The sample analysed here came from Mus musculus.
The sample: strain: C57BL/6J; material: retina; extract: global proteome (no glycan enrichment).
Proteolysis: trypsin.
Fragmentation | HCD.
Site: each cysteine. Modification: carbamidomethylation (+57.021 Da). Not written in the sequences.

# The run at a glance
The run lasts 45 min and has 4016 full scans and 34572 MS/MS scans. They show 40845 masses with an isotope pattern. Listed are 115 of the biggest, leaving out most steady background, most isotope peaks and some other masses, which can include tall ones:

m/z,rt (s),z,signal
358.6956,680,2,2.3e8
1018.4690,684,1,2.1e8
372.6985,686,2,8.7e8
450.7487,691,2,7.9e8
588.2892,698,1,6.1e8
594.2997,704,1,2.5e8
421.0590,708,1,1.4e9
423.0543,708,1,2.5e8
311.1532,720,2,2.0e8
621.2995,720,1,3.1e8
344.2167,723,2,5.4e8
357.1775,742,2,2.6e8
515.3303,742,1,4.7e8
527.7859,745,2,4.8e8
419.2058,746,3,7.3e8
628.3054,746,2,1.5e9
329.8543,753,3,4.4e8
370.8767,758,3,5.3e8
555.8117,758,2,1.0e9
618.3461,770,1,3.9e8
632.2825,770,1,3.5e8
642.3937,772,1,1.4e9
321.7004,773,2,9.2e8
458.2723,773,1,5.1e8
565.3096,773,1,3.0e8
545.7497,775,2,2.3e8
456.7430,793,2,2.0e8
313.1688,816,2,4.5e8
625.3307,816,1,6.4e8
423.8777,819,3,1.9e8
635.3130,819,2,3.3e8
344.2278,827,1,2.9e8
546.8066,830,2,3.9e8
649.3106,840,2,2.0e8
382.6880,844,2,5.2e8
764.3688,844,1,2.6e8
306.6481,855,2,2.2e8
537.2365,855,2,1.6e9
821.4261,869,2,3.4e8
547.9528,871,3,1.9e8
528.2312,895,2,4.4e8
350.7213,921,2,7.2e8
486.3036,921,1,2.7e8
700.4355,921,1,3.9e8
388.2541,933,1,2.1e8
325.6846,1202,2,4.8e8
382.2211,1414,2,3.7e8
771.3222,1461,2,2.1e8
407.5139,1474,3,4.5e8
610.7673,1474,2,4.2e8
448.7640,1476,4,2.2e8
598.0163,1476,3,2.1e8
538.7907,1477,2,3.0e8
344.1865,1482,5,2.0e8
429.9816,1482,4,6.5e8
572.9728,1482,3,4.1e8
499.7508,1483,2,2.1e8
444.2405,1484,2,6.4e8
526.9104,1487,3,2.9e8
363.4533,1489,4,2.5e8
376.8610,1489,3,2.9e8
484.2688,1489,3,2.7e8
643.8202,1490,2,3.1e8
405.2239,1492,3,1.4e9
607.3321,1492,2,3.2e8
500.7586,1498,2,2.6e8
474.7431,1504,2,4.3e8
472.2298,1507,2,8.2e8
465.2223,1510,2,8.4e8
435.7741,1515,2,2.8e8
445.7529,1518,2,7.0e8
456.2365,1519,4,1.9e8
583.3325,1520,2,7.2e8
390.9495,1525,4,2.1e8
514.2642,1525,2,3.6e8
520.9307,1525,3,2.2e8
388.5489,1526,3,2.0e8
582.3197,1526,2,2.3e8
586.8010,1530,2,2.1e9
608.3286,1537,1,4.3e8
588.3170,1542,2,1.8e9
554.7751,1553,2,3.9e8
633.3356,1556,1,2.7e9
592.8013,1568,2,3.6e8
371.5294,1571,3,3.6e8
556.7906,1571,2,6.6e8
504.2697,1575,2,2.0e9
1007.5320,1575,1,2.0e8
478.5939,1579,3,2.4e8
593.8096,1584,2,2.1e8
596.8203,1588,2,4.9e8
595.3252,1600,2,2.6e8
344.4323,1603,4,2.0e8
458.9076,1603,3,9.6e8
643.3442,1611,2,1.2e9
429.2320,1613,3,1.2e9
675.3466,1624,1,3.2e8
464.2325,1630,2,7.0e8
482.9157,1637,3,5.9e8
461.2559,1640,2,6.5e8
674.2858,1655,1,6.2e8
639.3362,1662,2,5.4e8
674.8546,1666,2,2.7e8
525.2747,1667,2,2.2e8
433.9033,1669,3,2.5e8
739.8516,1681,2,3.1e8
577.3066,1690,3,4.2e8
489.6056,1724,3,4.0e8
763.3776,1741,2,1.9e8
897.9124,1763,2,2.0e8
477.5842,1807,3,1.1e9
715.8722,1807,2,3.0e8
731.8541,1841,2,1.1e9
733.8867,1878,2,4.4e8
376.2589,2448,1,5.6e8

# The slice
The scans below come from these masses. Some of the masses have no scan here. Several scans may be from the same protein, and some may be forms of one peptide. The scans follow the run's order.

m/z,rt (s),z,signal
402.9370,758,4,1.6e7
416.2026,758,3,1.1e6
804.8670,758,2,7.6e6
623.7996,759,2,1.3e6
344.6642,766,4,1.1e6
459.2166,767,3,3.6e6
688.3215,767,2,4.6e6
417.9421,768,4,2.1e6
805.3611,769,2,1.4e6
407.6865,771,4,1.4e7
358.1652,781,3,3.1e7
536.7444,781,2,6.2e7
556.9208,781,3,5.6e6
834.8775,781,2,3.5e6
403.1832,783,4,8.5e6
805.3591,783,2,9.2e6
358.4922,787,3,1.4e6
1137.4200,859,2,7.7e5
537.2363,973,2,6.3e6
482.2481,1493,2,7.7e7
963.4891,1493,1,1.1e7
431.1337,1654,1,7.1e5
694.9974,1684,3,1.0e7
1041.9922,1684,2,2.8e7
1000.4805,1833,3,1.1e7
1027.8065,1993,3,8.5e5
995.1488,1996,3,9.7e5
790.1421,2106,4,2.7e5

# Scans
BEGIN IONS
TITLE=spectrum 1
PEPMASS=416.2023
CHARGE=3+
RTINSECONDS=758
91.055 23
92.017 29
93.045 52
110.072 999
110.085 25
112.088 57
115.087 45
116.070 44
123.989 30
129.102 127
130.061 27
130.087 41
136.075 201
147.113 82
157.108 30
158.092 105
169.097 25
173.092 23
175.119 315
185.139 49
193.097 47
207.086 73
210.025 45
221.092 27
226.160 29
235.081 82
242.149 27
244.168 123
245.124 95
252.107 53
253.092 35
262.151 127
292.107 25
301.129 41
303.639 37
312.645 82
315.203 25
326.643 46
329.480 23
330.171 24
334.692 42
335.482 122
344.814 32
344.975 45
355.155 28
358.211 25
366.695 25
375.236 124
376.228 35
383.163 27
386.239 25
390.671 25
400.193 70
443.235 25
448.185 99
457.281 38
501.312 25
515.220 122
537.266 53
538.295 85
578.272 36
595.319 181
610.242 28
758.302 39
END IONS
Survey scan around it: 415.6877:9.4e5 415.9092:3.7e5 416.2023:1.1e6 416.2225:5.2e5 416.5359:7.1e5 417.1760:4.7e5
Candidate sequences:
1) RQDDHGYISR | 99%
Protein: Alpha-crystallin A chain (Cryaa, P24622)
Assignments:
immonium H 110.072
immonium R-NH3 112.088
immonium Y 136.075
y1-H2O 157.108
y1-NH3 158.092
y1 175.119
int GY-CO 193.097
int GY 221.092
y2-NH3 245.124
int DH 253.092
y2 262.151
b5++ 326.643
b6++ 355.155
y3-NH3 358.211
y6++ 366.695
y3 375.236
b3-NH3 383.163
b3 400.193
b4 515.220
y4 538.295
y5 595.319

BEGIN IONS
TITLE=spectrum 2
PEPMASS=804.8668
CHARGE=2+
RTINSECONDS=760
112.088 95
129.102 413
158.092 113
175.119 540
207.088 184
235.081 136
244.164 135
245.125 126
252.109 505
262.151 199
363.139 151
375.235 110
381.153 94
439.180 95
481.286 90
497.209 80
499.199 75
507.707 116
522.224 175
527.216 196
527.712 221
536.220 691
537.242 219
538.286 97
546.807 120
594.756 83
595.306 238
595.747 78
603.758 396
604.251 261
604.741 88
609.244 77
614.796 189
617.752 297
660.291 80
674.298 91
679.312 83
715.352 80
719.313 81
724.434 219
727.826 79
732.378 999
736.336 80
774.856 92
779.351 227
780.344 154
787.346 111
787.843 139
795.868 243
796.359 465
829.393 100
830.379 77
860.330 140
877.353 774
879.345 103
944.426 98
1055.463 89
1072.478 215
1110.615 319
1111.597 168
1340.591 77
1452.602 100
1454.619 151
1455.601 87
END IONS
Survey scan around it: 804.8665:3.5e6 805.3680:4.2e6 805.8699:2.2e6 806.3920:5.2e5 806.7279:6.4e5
Against scan 1, this peptide measures about 362.13 Da heavier. The two peak together, so the shorter may have broken off the longer in the ion source. The peaks in common include that scan's y1, y2 and y3. Moved by the same mass, divided by the ion's charge: that scan's b4 to 877.353 (b7 here), b5++ to 507.707 (b8++ here), b6++ to 536.220 (b9++ here).
Candidate sequences:
1) HNERQDD[Dehydrated]HGYISR | 85%
Protein: Alpha-crystallin A chain (Cryaa, P24622)
Assignments:
immonium R-NH3 112.088
y1-NH3 158.092
y1 175.119
b2-NH3 235.081
y2-NH3 245.125
b2 252.109
y2 262.151
b3-H2O 363.139
y3 375.235
b3 381.153
b7++ 439.180
int RQDD[Dehydrated] 497.209
b8-NH3++ 499.199
b8++ 507.707
b9-H2O++ 527.216
b9-NH3++ 527.712
b9++ 536.220
b10-NH3++ 609.244
y10++ 614.796
b10++ 617.752
b11++ 674.298
y11++ 679.312
y6-NH3 715.352
y12-NH3++ 727.826
y6 732.378
y12++ 736.336
b6 780.344
precursor-H2O++ 795.868
precursor-NH3++ 796.359
y7 829.393
b7-NH3 860.330
b7 877.353
y8 944.426
y9 1072.478
y11-NH3 1340.591

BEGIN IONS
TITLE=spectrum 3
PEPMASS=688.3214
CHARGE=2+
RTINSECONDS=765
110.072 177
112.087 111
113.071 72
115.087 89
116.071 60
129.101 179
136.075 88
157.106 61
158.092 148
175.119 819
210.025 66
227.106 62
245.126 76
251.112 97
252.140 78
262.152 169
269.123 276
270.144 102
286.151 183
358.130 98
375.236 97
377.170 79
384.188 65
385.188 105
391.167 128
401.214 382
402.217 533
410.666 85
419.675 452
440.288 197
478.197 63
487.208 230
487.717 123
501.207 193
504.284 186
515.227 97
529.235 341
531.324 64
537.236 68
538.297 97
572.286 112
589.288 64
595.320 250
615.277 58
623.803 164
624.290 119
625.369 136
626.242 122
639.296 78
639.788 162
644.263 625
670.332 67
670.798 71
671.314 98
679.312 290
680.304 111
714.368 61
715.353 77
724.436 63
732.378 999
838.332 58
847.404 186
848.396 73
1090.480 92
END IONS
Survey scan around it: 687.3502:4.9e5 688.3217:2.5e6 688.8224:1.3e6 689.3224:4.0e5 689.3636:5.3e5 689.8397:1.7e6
Relative to scan 1, the neutral mass is about 129.04 Da heavier. Recurring here: that scan's y1, y2, y3, y4 and y5. Moved by the same mass, divided by the ion's charge: scan 1's b3 to 529.235 (b4 here), b4 to 644.263 (b5 here), b5++ to 391.167 (b6++ here), b6++ to 419.675 (b7++ here).
Candidate sequences:
1) ERQDDHGYISR | 99%
Protein: Alpha-crystallin A chain (Cryaa, P24622)
Assignments:
immonium H 110.072
immonium R-NH3 112.087
immonium Y 136.075
y1-H2O 157.106
y1-NH3 158.092
y1 175.119
y2-NH3 245.126
y2 262.152
b2-NH3 269.123
b2 286.151
y3 375.236
b6++ 391.167
b7-H2O++ 410.666
b7++ 419.675
b8++ 501.207
b4 529.235
y9-NH3++ 537.236
y4 538.297
y5 595.320
y10++ 623.803
b5 644.263
precursor-H2O++ 679.312
y6-H2O 714.368
y6-NH3 715.353
y6 732.378
y7 847.404
y9 1090.480

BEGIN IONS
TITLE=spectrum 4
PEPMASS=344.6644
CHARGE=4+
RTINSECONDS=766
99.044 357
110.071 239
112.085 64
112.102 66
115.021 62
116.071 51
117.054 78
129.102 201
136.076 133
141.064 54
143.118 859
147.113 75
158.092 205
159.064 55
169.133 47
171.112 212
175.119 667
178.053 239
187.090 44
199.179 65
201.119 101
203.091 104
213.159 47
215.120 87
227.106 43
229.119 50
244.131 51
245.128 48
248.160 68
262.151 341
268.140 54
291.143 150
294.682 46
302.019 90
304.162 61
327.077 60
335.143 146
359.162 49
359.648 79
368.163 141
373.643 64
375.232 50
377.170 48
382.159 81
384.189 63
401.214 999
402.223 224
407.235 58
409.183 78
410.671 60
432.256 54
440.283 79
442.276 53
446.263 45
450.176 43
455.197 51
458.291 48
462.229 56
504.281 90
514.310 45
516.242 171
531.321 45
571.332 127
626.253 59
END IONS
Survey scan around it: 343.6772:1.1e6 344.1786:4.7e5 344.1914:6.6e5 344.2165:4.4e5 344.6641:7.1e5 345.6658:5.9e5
The same neutral mass as scan 3, at another charge and at about the same time. Shared peaks include that scan's y1, y2 and y3.
Candidate sequences:
1) ERQDDHGYISR | 60%
Protein: Alpha-crystallin A chain (Cryaa, P24622), if the peptide is right
Assignments:
immonium H 110.071
immonium Y 136.076
y1-NH3 158.092
y1 175.119
y2-NH3 245.128
y2 262.151
b2-H2O 268.140
y3 375.232
b6-H2O++ 382.159
b7-H2O++ 410.671
b5-H2O 626.253

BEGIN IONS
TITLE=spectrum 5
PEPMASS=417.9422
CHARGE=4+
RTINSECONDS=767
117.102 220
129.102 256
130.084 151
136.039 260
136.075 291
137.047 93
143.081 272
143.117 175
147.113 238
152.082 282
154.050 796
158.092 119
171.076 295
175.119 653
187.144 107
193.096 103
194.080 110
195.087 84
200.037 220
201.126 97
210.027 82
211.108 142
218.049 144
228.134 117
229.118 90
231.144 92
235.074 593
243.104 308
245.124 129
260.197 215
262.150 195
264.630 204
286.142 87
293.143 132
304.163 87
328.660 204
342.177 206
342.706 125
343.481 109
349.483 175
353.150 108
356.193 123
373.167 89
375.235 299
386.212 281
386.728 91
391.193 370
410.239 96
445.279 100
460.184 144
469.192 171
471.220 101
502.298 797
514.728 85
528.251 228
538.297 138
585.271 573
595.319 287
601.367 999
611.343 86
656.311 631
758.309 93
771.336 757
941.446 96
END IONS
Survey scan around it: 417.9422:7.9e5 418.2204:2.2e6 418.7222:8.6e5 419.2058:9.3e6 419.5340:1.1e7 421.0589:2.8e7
Compared with scan 2, the neutral mass is about 60.02 Da heavier. Recurring here: that scan's y1, y2 and y3. Moved by the same mass, divided by the ion's charge: scan 2's b7++ to 469.192.
Candidate sequences:
1) [Acetyl]-HNERQDDHGYISR | 85%
Protein: Alpha-crystallin A chain (Cryaa, P24622)
Assignments:
immonium Y 136.075
a1 152.082
y1-NH3 158.092
y1 175.119
y2-NH3 245.124
y2 262.150
y3 375.235
b7-H2O++ 460.184
b7++ 469.192
y4 538.297
y5 595.319

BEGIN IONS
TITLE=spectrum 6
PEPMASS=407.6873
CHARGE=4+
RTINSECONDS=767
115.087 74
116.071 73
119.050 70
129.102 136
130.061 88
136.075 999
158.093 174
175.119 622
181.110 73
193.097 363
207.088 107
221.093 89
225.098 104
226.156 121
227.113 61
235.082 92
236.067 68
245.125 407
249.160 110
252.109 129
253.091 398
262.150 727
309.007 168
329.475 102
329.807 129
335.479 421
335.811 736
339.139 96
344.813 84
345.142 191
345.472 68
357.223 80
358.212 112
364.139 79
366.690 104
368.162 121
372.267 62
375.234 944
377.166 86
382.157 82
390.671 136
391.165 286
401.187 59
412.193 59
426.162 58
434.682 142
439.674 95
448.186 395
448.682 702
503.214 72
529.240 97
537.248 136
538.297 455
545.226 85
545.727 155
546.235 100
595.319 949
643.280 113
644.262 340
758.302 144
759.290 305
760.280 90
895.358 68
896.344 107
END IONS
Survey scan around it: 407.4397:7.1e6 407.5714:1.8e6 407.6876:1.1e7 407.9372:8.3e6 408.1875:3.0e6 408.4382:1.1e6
Candidate sequences:
1) HNERQDDHGYISR picked at isotope +1 | 55%
2) HNERQ[Deamidated]DDHGYISR | 30%
Either deamidation, or the instrument picked a heavier isotope.
Protein: Alpha-crystallin A chain (Cryaa, P24622)
Assignments (first sequence):
immonium Y 136.075
y1-NH3 158.093
y1 175.119
int GY-CO 193.097
int GY 221.093
int DH-CO 225.098
b2-NH3 235.082
y2-NH3 245.125
b2 252.109
int DH 253.091
y2 262.150
b8+++ 344.813
y3-H2O 357.223
y3-NH3 358.212
y6++ 366.690
y3 375.234
b6-NH3++ 382.157
b6++ 390.671
b7-NH3++ 439.674
b7++ 448.186
b4 537.248
y4 538.297
b9++ 545.226
b9++ M+1 545.727
y5 595.319
b7 895.358

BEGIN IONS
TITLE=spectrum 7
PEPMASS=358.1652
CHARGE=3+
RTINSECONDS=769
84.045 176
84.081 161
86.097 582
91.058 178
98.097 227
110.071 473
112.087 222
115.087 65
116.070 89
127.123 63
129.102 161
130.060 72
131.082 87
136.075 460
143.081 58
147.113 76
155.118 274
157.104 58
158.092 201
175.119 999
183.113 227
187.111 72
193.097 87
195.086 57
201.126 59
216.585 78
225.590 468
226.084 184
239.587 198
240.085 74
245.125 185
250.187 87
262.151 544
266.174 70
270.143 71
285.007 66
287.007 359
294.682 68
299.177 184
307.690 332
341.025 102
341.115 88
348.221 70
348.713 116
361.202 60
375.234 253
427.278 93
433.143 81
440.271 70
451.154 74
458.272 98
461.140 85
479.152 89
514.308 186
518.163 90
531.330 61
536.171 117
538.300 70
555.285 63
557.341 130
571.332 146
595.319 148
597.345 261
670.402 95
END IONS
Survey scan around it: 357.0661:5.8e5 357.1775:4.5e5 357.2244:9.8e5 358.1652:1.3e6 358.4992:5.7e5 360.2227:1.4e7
Candidate sequences:
1) QDD[Dehydrated]HGYISR | 45%
2) QD[Dehydrated]DHGYISR | 45%
The fragments leave the site open.
Protein: Alpha-crystallin A chain (Cryaa, P24622)
Assignments (first sequence):
immonium Q-NH3 84.045
immonium L/I 86.097
immonium H 110.071
immonium R-NH3 112.087
immonium Y 136.075
y1-NH3 158.092
y1 175.119
int HG 195.086
b2-H2O 226.084
b4++ 239.587
y2-NH3 245.125
y2 262.151
y3 375.234
b4-NH3 461.140
b5-NH3 518.163
y4 538.300
y5 595.319

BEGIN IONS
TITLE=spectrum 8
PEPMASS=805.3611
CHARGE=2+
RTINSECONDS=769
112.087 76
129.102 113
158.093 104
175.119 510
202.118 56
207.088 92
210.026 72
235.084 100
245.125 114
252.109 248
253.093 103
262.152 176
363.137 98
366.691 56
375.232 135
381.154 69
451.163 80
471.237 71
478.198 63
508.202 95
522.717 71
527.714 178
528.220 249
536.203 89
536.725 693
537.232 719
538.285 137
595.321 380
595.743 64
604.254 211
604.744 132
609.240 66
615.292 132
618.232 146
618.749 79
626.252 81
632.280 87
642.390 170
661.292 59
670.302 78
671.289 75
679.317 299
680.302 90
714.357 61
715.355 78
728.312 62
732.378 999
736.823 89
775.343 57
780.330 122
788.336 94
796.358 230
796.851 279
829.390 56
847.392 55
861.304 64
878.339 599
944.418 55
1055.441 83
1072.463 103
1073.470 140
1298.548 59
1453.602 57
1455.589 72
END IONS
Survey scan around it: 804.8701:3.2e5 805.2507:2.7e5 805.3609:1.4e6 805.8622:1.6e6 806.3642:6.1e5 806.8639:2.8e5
Compared with scan 2, this peptide measures about 0.99 Da heavier. Recurring here: scan 2's b2, b3, y1, y2, y3 and y6. Moved by the same mass, divided by the ion's charge: that scan's b7 to 878.339, b8++ to 508.202, y9 to 1073.470, y10++ to 615.292, y12++ to 736.823.
Candidate sequences:
1) HNERQ[Ammonia-loss]DDHGYISR | 70%
Protein: Alpha-crystallin A chain (Cryaa, P24622), if the peptide is right
Assignments:
immonium R-NH3 112.087
y1-NH3 158.093
y1 175.119
b2-NH3 235.084
y2-NH3 245.125
b2 252.109
int DH 253.093
y2 262.152
b3-H2O 363.137
y6++ 366.691
y3 375.232
b3 381.154
int HGYI 471.237
b8++ 508.202
b9-H2O++ 527.714
y9-H2O++ 528.220
y9++ 537.232
y5 595.321
b10-H2O++ 609.240
y10++ 615.292
y11-NH3++ 671.289
y6-H2O 714.357
y6-NH3 715.355
y12-NH3++ 728.312
y6 732.378
y12++ 736.823
precursor-H2O++ 796.358
precursor-NH3++ 796.851
y7-H2O 829.390
y7 847.392
b7-NH3 861.304
b7 878.339
y8-H2O 944.418
y9-H2O 1055.441
y9 1073.470

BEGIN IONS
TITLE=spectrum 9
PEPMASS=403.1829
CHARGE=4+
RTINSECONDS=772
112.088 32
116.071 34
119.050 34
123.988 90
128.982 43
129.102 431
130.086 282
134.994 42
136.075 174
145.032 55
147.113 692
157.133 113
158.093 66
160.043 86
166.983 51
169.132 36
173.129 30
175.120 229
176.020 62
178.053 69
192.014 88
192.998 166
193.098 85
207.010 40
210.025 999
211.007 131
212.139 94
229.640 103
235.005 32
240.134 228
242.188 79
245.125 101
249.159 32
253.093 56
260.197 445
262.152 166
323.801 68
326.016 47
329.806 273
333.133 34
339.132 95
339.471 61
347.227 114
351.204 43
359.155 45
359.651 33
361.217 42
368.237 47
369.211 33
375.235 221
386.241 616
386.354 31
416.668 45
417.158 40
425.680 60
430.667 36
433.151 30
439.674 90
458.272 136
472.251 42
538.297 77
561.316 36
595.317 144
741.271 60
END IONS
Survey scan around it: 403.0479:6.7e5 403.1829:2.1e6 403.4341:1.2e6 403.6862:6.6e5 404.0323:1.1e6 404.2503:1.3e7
Candidate sequences:
1) HN[Ammonia-loss]ERQDDHGYISR | 45%
2) HNERQ[Ammonia-loss]DDHGYISR | 25%
The fragments leave the site open.
Protein: Alpha-crystallin A chain (Cryaa, P24622), if the peptide is right
Assignments (first sequence):
immonium R-NH3 112.088
immonium Y 136.075
y1-NH3 158.093
y1 175.120
y2-NH3 245.125
y2 262.152
b8+++ 339.132
y3 375.235
b7-H2O++ 430.667
b7++ 439.674
y4 538.297
y5 595.317

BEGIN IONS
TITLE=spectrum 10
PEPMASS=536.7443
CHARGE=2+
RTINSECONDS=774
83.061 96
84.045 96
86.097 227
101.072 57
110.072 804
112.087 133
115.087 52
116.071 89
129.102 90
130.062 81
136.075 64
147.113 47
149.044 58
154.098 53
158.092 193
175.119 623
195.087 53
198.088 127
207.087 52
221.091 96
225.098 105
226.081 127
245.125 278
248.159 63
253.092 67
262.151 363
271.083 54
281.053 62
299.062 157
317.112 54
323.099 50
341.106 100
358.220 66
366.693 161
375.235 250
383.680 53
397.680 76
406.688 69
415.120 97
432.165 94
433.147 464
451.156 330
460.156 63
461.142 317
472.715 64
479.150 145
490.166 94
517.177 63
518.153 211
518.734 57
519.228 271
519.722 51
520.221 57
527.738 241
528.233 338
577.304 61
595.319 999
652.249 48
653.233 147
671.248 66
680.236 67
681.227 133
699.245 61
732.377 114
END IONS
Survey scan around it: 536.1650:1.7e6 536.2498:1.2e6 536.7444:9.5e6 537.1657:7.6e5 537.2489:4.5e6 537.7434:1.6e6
Candidate sequences:
1) QDD[Dehydrated]HGYISR | 50%
2) QD[Dehydrated]DHGYISR | 40%
The fragments leave the site open.
Protein: Alpha-crystallin A chain (Cryaa, P24622)
Assignments (first sequence):
immonium Q-NH3 84.045
immonium L/I 86.097
a1 101.072
immonium H 110.072
immonium R-NH3 112.087
immonium Y 136.075
y1-NH3 158.092
y1 175.119
int HG 195.087
int GY 221.091
b2-H2O 226.081
y2-NH3 245.125
y2 262.151
b3-H2O 323.099
b3 341.106
y6++ 366.693
y3 375.235
y7-NH3++ 406.688
b4-H2O 460.156
b4-NH3 461.142
y8++ 472.715
b5-H2O 517.177
precursor-H2O++ 527.738
precursor-NH3++ 528.233
y5-H2O 577.304
y5 595.319
b6-H2O 680.236
b6-NH3 681.227
y6 732.377

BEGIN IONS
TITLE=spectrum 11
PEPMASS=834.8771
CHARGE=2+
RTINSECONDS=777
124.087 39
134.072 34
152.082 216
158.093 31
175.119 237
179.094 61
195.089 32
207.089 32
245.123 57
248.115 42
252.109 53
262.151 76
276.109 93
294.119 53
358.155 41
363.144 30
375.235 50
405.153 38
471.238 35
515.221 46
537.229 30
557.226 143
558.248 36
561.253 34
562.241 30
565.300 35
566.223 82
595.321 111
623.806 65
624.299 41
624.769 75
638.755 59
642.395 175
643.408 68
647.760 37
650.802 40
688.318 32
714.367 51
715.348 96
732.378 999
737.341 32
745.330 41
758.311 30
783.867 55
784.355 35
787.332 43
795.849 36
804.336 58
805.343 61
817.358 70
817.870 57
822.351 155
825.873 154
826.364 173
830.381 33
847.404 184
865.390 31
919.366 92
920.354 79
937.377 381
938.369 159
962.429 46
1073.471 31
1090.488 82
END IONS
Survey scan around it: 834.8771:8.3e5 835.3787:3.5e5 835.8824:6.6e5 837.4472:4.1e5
The same neutral mass as scan 5, in a different charge state and at about the same time. Recurring here: that scan's y1, y2, y3 and y5.
Candidate sequences:
1) [Acetyl]-HNERQDDHGYISR | 90%
Protein: Alpha-crystallin A chain (Cryaa, P24622)
Assignments:
a1 152.082
y1-NH3 158.093
y1 175.119
int HG 195.089
y2-NH3 245.123
y2 262.151
b2-H2O 276.109
b2 294.119
y3 375.235
b3-H2O 405.153
int HGYI 471.238
int RQDD 515.221
y9-NH3++ 537.229
b9-H2O++ 557.226
b4-H2O 561.253
b4-NH3 562.241
b9++ 566.223
y5 595.321
y10++ 623.806
b10-H2O++ 638.755
b10++ 647.760
y11++ 688.318
y6-H2O 714.367
y6-NH3 715.348
y6 732.378
y12++ 745.330
b6-H2O 804.336
b6 822.351
precursor-H2O++ 825.873
precursor-NH3++ 826.364
y7-NH3 830.381
y7 847.404
b7-H2O 919.366
b7-NH3 920.354
b7 937.377
y8 962.429
y9-NH3 1073.471
y9 1090.488

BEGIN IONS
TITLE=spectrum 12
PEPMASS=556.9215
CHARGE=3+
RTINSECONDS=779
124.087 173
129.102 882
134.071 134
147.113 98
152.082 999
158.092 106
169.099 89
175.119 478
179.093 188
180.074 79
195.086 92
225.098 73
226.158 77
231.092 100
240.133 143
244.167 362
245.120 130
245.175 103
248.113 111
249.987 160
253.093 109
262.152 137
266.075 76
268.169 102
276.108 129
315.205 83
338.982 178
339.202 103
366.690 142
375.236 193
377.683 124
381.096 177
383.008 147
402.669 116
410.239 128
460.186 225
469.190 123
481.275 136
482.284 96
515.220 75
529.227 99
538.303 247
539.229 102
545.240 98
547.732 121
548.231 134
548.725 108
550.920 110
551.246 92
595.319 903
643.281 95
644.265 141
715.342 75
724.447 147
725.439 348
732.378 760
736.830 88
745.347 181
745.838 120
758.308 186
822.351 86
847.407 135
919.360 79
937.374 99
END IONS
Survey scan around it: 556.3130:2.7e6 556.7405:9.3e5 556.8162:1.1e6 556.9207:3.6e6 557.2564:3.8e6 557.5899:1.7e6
The same neutral mass as scan 5, in a different charge state and at about the same time. Shared peaks include that scan's b7++, y1, y2, y3, y4 and y5.
Candidate sequences:
1) [Acetyl]-HNERQDDHGYISR | 90%
Protein: Alpha-crystallin A chain (Cryaa, P24622)
Assignments:
a1 152.082
y1-NH3 158.092
y1 175.119
b1 180.074
int HG 195.086
int DH-CO 225.098
y2-NH3 245.120
int DH 253.093
y2 262.152
b2-H2O 276.108
y6++ 366.690
y3 375.236
b6-H2O++ 402.669
b7-H2O++ 460.186
b7++ 469.190
int RQDD 515.220
y4 538.303
precursor-H2O+++ 550.920
precursor-NH3+++ 551.246
y5 595.319
y6-NH3 715.342
y6 732.378
y12-NH3++ 736.830
y12++ 745.347
b6 822.351
y7 847.407
b7-H2O 919.360
b7 937.374

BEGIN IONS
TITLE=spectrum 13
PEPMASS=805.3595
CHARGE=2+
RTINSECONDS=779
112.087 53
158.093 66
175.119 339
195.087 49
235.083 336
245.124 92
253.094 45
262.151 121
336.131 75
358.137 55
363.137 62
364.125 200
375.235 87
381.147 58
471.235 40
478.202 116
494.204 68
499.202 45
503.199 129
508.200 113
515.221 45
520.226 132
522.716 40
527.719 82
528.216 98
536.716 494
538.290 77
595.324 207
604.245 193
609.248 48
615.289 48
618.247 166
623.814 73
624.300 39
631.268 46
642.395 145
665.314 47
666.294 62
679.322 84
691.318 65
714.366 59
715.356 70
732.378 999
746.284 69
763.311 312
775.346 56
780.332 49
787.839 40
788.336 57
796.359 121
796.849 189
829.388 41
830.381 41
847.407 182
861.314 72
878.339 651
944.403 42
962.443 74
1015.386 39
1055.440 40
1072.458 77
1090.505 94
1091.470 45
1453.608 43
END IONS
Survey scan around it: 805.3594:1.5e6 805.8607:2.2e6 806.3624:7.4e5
Candidate sequences: unidentified

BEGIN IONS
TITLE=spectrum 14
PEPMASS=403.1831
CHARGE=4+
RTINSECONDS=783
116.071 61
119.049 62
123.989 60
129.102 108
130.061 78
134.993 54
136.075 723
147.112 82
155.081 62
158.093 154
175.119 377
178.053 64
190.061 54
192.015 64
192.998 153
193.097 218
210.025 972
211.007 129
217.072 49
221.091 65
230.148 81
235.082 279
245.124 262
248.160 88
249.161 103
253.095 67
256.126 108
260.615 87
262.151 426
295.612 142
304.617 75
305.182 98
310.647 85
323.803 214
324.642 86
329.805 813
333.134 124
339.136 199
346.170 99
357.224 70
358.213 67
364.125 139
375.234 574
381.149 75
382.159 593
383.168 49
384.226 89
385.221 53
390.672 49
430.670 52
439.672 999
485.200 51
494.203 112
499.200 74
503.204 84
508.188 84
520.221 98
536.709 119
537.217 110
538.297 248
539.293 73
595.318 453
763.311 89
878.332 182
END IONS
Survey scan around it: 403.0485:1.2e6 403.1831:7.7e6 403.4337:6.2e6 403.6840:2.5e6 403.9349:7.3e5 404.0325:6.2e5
Candidate sequences: unassigned

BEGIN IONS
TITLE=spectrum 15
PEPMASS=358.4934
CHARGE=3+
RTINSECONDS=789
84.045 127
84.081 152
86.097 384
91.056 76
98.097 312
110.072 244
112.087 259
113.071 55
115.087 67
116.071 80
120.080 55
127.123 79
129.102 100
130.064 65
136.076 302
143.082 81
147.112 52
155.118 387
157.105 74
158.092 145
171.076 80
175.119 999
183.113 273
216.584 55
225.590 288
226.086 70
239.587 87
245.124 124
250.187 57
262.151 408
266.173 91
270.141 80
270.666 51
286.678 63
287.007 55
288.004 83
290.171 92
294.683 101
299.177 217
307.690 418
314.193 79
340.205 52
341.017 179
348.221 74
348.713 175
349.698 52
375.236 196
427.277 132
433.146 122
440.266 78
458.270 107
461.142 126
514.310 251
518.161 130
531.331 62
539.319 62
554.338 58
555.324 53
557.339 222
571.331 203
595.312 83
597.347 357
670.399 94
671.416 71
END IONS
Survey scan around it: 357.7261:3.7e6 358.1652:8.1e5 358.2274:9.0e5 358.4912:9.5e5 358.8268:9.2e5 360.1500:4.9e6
Compared with scan 1, the neutral mass is about 173.13 Da lighter. The peaks in common include that scan's y1, y2, y3 and y5.
Candidate sequences:
1) [Gln->pyro-Glu]-QDDHGYISR | 99%
Protein: Alpha-crystallin A chain (Cryaa, P24622)
Assignments:
a1 84.045
immonium L/I 86.097
immonium H 110.072
immonium R-NH3 112.087
immonium Y 136.076
y1-NH3 158.092
y1 175.119
y2-NH3 245.124
y2 262.151
y3 375.236
b4-H2O 461.142
b5-H2O 518.161
y5 595.312

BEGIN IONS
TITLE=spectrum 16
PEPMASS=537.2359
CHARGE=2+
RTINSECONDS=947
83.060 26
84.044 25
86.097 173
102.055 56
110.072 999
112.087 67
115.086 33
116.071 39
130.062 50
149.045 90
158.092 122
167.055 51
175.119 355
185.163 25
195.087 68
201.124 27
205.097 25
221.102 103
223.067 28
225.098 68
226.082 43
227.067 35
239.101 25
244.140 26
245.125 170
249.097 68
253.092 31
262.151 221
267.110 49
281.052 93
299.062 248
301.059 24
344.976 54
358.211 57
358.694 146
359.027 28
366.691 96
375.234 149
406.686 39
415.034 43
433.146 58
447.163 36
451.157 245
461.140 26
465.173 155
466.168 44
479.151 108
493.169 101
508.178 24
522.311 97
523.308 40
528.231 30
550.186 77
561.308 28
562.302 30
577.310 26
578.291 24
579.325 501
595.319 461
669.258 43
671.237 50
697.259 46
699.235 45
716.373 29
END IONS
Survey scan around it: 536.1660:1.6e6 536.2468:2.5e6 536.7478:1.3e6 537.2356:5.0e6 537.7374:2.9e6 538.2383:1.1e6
The same neutral mass as scan 15, in a different charge state, but 3 min later. Recurring here: that scan's y1, y2, y3 and y5.
Candidate sequences:
1) [Gln->pyro-Glu]-QDDHGYISR | 99%
Protein: Alpha-crystallin A chain (Cryaa, P24622)
Assignments:
a1 84.044
immonium L/I 86.097
immonium H 110.072
immonium R-NH3 112.087
y1-NH3 158.092
y1 175.119
int HG 195.087
int IS 201.124
int DH-CO 225.098
b2 227.067
y2-H2O 244.140
y2-NH3 245.125
int DH 253.092
y2 262.151
y3-NH3 358.211
y6++ 366.691
y3 375.234
a4 451.157
b4-H2O 461.140
b4 479.151
precursor-H2O++ 528.231
y5-H2O 577.310
y5-NH3 578.291
y5 595.319
a6 671.237
b6 699.235

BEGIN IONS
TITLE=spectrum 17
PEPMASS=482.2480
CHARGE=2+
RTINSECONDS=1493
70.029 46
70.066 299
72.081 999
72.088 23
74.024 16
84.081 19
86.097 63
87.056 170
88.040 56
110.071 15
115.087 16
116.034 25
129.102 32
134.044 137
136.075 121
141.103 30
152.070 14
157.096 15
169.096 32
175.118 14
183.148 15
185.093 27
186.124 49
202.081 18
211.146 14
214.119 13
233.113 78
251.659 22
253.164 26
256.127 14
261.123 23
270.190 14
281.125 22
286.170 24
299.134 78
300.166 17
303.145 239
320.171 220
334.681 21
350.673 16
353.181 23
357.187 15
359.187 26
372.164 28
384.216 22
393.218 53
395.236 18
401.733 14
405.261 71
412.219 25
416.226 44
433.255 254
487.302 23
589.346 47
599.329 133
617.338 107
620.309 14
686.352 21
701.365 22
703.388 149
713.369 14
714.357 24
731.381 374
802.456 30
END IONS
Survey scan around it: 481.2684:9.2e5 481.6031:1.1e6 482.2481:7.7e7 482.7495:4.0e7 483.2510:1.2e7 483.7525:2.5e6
Candidate sequences:
1) YRLPSNVD | 98%
Protein: Alpha-crystallin A chain (Cryaa, P24622)
Assignments:
immonium P 70.066
immonium V 72.081
immonium L/I 86.097
immonium N 87.056
immonium D 88.040
y1-H2O 116.034
y1 134.044
immonium Y 136.075
int PS-CO 157.096
int PS 185.093
int NV-CO 186.124
int SN 202.081
int NV 214.119
y2 233.113
int RL 270.190
int PSN-H2O 281.125
int PSN 299.134
b5-H2O++ 300.166
b2-NH3 303.145
b2 320.171
b6-H2O++ 357.187
a3 405.261
int LPSN 412.219
b3-NH3 416.226
b3 433.255
a5 589.346
b5-H2O 599.329
b5 617.338
a6 703.388
b6-H2O 713.369
b6-NH3 714.357
b6 731.381

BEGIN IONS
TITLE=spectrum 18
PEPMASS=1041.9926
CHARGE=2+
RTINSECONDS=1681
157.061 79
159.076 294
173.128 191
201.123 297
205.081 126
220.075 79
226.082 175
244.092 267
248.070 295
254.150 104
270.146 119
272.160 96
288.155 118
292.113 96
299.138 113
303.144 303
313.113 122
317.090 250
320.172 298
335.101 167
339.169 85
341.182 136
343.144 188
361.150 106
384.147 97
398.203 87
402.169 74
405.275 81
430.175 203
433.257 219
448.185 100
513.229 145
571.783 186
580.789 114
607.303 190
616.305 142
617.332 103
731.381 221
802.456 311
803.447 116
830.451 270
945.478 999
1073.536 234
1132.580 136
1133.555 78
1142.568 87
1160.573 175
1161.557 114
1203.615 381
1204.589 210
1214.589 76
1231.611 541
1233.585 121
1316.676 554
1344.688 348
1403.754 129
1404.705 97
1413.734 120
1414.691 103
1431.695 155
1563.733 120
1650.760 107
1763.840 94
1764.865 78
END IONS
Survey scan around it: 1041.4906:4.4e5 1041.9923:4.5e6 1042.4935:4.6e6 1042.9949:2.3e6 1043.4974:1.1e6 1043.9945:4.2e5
Relative to scan 17, the neutral mass is about 1119.49 Da heavier. The peaks in common include that scan's b2, b3, b5 and b6.
Candidate sequences:
1) YRLPSNVDQSALSCSLSAD | 99%
Protein: Alpha-crystallin A chain (Cryaa, P24622)
Assignments:
int SA 159.076
int LS-CO 173.128
int LS 201.123
y2 205.081
int SC-CO 220.075
int DQ 244.092
int SC 248.070
int SAL-H2O 254.150
int SLS-H2O 270.146
int SAL 272.160
int SLS 288.155
y3 292.113
b2-NH3 303.144
int SCS-H2O 317.090
b2 320.172
int SCS 335.101
int LSC-H2O 343.144
int LSC 361.150
int PSNV 398.203
b3 433.257
int LSCS 448.185
int PSNVD 513.229
b10-H2O++ 571.783
b10++ 580.789
b11-H2O++ 607.303
b11++ 616.305
b5 617.332
b6 731.381
a7 802.456
b7 830.451
b8 945.478
b9 1073.536
a10 1132.580
b10-H2O 1142.568
b10 1160.573
a11 1203.615
b11-NH3 1214.589
b11 1231.611
b12 1344.688
b13-H2O 1413.734
b13-NH3 1414.691
y17 1763.840

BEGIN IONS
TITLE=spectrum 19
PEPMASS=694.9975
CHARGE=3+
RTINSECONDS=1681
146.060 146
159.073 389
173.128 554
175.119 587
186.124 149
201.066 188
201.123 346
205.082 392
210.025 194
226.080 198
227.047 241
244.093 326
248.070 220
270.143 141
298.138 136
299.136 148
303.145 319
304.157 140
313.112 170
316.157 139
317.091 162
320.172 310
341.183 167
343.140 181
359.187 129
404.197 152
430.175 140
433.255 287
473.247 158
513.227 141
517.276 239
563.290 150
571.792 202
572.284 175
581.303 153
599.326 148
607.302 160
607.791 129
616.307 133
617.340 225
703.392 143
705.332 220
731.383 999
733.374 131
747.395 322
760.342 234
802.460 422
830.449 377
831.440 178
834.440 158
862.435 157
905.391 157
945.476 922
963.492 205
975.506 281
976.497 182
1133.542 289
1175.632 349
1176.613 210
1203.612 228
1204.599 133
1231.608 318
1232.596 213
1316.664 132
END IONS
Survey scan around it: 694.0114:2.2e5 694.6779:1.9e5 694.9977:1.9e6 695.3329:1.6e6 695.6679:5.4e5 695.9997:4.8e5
The same neutral mass as scan 18, in a different charge state and at about the same time. Shared peaks include that scan's b3, b5, b6, b7, b8, b11, b11++ and y2.
Candidate sequences:
1) YRLPSNVDQSALSCSLSAD | 90%
Protein: Alpha-crystallin A chain (Cryaa, P24622)
Assignments:
y2 205.082
int PSN 299.136
b2-NH3 303.145
b2 320.172
b3 433.255
b8++ 473.247
int PSNVD 513.227
b5-H2O 599.326
b11-H2O++ 607.302
b11-NH3++ 607.791
b11++ 616.307
b5 617.340
a6 703.392
b6 731.383
a7 802.460
b7 830.449
y9-H2O 905.391
b8 945.476
a11 1203.612
b11 1231.608

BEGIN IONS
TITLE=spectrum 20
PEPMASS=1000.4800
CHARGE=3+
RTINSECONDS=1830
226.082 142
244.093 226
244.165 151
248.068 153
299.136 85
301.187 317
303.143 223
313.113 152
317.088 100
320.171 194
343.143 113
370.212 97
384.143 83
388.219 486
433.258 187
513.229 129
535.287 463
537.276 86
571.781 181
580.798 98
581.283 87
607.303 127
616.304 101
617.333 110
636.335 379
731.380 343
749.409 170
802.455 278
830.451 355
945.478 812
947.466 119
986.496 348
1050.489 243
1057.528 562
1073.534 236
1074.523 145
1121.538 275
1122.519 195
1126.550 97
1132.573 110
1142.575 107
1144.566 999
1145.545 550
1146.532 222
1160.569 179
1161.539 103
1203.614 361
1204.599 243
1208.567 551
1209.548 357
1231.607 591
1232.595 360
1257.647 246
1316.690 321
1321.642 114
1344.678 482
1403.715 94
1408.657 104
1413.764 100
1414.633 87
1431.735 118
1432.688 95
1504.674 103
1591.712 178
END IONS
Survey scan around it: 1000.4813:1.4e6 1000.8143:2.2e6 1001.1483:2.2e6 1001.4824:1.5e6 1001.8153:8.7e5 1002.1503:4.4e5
Relative to scan 19, the neutral mass is about 916.45 Da heavier. Recurring here: that scan's b2, b3, b5, b6, b7, b8, b11 and b11++. Shifted by that mass: that scan's y2 to 1121.538 (y11 here).
Candidate sequences:
1) YRLPSNVDQSALSCSLSAD[Dehydrated]GM[Oxidation]LTFSGPK | 85%
Protein: Alpha-crystallin A chain (Cryaa, P24622)
Assignments:
int AD[Dehydrated]G 226.082
int DQ 244.093
y2 244.165
int SC 248.068
int PSN 299.136
y3 301.187
b2-NH3 303.143
int SAD[Dehydrated]G 313.113
b2 320.171
y4-H2O 370.212
y4 388.219
b3 433.258
int PSNVD 513.229
y5 535.287
b9++ 537.276
b10-H2O++ 571.781
b11-H2O++ 607.303
b11++ 616.304
b5 617.333
y6 636.335
b6 731.380
y7 749.409
a7 802.455
b7 830.451
b8 945.478
y10-CH4SO 986.496
y10 1050.489
y11-CH4SO 1057.528
b9 1073.534
y11 1121.538
a10 1132.573
b10-H2O 1142.575
y12-CH4SO 1144.566
b10 1160.569
a11 1203.614
y12 1208.567
b11 1231.607
y13-CH4SO 1257.647
a12 1316.690
y13 1321.642
b12 1344.678
y14 1408.657
b13 1431.735

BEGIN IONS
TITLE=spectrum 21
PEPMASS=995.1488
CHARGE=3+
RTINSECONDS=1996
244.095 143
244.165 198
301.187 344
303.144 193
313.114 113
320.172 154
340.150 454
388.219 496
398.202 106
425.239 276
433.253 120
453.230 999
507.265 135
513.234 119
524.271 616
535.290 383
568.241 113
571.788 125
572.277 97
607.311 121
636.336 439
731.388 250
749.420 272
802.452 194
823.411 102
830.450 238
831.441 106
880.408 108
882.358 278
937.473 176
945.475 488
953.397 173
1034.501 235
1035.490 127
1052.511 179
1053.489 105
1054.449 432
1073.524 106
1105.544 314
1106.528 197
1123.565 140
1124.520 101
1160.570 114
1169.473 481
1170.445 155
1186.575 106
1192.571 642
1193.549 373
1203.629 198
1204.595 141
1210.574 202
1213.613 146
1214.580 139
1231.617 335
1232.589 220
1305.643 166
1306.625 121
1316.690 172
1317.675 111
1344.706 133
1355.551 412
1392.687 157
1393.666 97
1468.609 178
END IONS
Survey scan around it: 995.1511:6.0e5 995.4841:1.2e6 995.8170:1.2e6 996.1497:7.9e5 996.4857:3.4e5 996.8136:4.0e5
Candidate sequences: no confident match

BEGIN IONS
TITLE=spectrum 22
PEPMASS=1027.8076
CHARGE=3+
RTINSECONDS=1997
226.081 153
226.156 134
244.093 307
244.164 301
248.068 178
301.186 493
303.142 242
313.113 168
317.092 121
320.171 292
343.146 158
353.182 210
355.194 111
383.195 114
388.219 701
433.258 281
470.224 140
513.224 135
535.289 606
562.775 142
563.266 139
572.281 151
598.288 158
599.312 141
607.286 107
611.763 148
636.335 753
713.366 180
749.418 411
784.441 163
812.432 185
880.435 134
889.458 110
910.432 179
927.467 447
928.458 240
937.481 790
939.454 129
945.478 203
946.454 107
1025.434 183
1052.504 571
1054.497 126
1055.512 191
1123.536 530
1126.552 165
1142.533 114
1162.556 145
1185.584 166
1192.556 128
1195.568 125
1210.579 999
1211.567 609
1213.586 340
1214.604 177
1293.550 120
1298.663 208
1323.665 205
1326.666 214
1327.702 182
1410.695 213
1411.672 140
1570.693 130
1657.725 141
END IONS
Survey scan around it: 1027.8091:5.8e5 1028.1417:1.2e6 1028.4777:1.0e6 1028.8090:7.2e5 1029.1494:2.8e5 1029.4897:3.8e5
Against scan 20, the neutral mass is about 81.98 Da heavier. The peaks in common include that scan's b2, b3, y2, y3, y4, y5, y6 and y7.
Candidate sequences:
1) YRLPS[Phospho]NVDQSALSCSLSADGMLTFSGPK | 95%
Protein: Alpha-crystallin A chain (Cryaa, P24622)
Assignments:
y2-H2O 226.156
int DQ 244.093
y2 244.164
int SC 248.068
y3 301.186
b2-NH3 303.142
b2 320.171
y4 388.219
b3 433.258
b8++ 513.224
y5 535.289
b10-H2O++ 611.763
y6 636.335
b6-H3PO4 713.366
y7 749.418
b7-H3PO4 812.432
b7 910.432
b8-H3PO4 927.467
y9 937.481
b8 1025.434
y10 1052.504
b9-H3PO4 1055.512
y11 1123.536
y12-H2O 1192.556
y12 1210.579
b11-H3PO4 1213.586
b11-H2O 1293.550
y13 1323.665
b12-H3PO4 1326.666
y14 1410.695
y15 1570.693
y16 1657.725

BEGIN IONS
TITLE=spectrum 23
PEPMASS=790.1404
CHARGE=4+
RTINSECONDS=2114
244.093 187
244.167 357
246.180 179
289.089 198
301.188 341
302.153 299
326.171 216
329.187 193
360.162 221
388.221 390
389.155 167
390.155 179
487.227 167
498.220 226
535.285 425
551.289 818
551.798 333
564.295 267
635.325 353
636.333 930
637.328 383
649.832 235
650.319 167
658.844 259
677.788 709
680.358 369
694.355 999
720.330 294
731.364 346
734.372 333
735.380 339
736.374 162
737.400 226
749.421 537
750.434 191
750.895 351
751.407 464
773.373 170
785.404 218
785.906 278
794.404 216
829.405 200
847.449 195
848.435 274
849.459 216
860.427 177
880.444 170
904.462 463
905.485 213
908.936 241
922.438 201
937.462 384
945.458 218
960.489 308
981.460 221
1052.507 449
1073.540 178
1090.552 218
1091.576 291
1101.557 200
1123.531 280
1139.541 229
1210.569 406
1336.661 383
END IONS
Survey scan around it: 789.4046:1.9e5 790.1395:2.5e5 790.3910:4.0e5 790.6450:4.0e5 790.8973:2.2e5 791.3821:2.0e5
Against scan 22, this peptide measures about 76.13 Da heavier. Shared peaks include that scan's y3, y4, y5, y6, y7, y10, y11 and y12. Moved by the same mass, divided by the ion's charge: that scan's b8++ to 551.289 (b9++ here).
Candidate sequences:
1) RYRLPSNVDQSALSCSLSADGMLTFSGPK | 99%
Protein: Alpha-crystallin A chain (Cryaa, P24622)
Assignments:
int DQ 244.093
y2 244.167
y3 301.188
int GML 302.153
y4 388.221
y5 535.285
b9++ 551.289
y6 636.333
b11-H2O++ 649.832
b11-NH3++ 650.319
b11++ 658.844
b12++ 694.355
y7 749.421
b13++ 750.895
b14-H2O++ 785.404
b14-NH3++ 785.906
b14++ 794.404
y8 880.444
b16-H2O++ 908.936
y10 1052.507
y11 1123.531
b21++ 1139.541
y12 1210.569

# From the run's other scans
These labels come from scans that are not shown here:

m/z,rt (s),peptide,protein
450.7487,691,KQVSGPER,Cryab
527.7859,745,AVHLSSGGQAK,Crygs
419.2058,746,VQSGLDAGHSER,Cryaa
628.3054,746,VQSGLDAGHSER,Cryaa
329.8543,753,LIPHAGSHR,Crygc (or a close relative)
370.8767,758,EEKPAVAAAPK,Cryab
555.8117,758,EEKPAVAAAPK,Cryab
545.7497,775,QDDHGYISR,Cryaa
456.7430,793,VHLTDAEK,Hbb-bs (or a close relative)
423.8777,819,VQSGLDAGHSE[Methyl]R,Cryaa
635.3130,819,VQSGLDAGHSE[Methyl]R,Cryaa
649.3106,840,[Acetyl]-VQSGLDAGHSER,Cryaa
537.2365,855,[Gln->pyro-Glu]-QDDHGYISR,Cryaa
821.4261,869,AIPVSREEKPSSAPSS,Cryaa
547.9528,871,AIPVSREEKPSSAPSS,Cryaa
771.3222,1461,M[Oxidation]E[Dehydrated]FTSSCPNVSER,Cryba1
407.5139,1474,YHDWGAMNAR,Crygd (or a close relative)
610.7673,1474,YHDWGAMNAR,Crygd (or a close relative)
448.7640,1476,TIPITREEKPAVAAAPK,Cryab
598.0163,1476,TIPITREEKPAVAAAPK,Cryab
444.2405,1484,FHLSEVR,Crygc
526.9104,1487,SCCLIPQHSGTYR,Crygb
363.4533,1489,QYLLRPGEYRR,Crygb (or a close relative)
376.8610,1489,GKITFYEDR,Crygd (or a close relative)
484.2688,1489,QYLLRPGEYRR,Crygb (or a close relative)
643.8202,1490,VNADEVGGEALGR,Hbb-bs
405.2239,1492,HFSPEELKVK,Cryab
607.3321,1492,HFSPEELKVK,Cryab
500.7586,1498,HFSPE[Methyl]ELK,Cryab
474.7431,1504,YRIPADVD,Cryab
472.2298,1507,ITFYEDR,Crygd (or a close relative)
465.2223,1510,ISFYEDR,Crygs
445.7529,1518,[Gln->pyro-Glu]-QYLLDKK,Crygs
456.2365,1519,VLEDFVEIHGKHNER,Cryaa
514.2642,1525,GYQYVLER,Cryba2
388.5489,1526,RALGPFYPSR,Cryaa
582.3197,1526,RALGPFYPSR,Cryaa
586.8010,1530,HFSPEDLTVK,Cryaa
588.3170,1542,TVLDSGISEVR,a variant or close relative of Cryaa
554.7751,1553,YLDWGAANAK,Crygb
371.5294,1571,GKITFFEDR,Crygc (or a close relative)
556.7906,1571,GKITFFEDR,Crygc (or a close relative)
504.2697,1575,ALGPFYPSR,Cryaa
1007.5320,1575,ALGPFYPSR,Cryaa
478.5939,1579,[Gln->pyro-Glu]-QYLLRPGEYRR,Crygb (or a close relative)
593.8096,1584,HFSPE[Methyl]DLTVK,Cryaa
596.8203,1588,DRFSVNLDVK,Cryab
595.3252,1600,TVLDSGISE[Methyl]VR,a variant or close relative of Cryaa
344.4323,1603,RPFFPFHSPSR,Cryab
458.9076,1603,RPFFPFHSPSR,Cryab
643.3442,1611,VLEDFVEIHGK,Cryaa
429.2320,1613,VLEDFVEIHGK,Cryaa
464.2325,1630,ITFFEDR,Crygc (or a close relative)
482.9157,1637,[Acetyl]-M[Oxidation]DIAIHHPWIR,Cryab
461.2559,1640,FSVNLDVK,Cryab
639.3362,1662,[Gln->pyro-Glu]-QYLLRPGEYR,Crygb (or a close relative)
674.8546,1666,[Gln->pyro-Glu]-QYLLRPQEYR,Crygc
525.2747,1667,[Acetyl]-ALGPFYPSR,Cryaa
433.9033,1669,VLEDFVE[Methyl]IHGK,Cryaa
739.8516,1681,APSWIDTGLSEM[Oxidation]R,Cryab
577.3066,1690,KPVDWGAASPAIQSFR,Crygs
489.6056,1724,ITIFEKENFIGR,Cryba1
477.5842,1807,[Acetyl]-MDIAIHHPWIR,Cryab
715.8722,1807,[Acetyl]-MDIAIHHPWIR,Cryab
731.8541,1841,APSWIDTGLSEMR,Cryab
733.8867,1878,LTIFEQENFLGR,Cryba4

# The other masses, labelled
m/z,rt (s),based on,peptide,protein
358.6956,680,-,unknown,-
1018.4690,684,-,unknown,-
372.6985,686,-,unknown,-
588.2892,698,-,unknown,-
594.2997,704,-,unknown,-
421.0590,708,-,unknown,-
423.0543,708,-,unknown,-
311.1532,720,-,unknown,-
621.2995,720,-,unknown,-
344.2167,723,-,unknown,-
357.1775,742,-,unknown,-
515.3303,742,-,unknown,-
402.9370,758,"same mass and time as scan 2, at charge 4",HNERQDD[Dehydrated]HGYISR,Cryaa
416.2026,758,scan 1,RQDDHGYISR,Cryaa
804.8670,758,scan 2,HNERQDD[Dehydrated]HGYISR,Cryaa
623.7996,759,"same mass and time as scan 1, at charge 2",RQDDHGYISR,Cryaa
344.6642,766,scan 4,ERQDDHGYISR (uncertain),"Cryaa, if the peptide is right"
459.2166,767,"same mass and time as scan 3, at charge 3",ERQDDHGYISR,Cryaa
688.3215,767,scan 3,ERQDDHGYISR,Cryaa
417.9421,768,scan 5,[Acetyl]-HNERQDDHGYISR,Cryaa
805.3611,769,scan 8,HNERQ[Ammonia-loss]DDHGYISR (uncertain),"Cryaa, if the peptide is right"
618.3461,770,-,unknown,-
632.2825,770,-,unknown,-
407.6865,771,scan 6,HNERQDDHGYISR picked at isotope +1 (uncertain),Cryaa
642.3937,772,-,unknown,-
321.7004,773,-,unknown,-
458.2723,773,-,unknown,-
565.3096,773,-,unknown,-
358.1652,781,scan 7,QDD[Dehydrated]HGYISR (site uncertain),Cryaa
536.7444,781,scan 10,QDD[Dehydrated]HGYISR (site uncertain),Cryaa
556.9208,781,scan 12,[Acetyl]-HNERQDDHGYISR,Cryaa
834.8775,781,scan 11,[Acetyl]-HNERQDDHGYISR,Cryaa
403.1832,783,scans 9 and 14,HN[Ammonia-loss]ERQDDHGYISR (only a guess),"Cryaa, if the peptide is right"
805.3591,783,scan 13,unknown,-
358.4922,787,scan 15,[Gln->pyro-Glu]-QDDHGYISR,Cryaa
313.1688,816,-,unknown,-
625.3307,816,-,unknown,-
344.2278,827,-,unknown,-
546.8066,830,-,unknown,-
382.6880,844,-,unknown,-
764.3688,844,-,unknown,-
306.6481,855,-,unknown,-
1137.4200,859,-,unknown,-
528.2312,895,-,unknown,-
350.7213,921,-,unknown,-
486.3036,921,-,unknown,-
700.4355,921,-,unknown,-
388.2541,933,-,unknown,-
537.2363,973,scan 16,[Gln->pyro-Glu]-QDDHGYISR,Cryaa
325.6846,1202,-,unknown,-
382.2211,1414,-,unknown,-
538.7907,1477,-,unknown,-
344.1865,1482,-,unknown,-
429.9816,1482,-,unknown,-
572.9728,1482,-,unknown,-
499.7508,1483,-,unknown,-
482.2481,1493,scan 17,YRLPSNVD,Cryaa
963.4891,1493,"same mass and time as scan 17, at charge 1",YRLPSNVD,Cryaa
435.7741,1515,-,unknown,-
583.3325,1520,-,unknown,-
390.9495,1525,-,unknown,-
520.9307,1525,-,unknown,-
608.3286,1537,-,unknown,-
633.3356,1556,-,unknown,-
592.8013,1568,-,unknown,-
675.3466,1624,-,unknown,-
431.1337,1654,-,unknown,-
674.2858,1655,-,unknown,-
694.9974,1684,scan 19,YRLPSNVDQSALSCSLSAD,Cryaa
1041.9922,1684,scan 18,YRLPSNVDQSALSCSLSAD,Cryaa
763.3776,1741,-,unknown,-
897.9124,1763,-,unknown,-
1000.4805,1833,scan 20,YRLPSNVDQSALSCSLSAD[Dehydrated]GM[Oxidation]LTFSGPK,Cryaa
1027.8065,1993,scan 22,YRLPS[Phospho]NVDQSALSCSLSADGMLTFSGPK,Cryaa
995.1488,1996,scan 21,unknown,-
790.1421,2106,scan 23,RYRLPSNVDQSALSCSLSADGMLTFSGPK,Cryaa
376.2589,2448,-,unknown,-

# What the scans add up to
- Scans 1, 2, 3, 5, 6, 7, 10, 11, 12, 15, 16, 17, 18, 19, 20, 22 and 23: 8 peptides of Alpha-crystallin A chain (Cryaa, P24622). These scans cover residues 123-135 and 140-168 of its 196 residues. Scans 4, 8 and 9 may belong here too.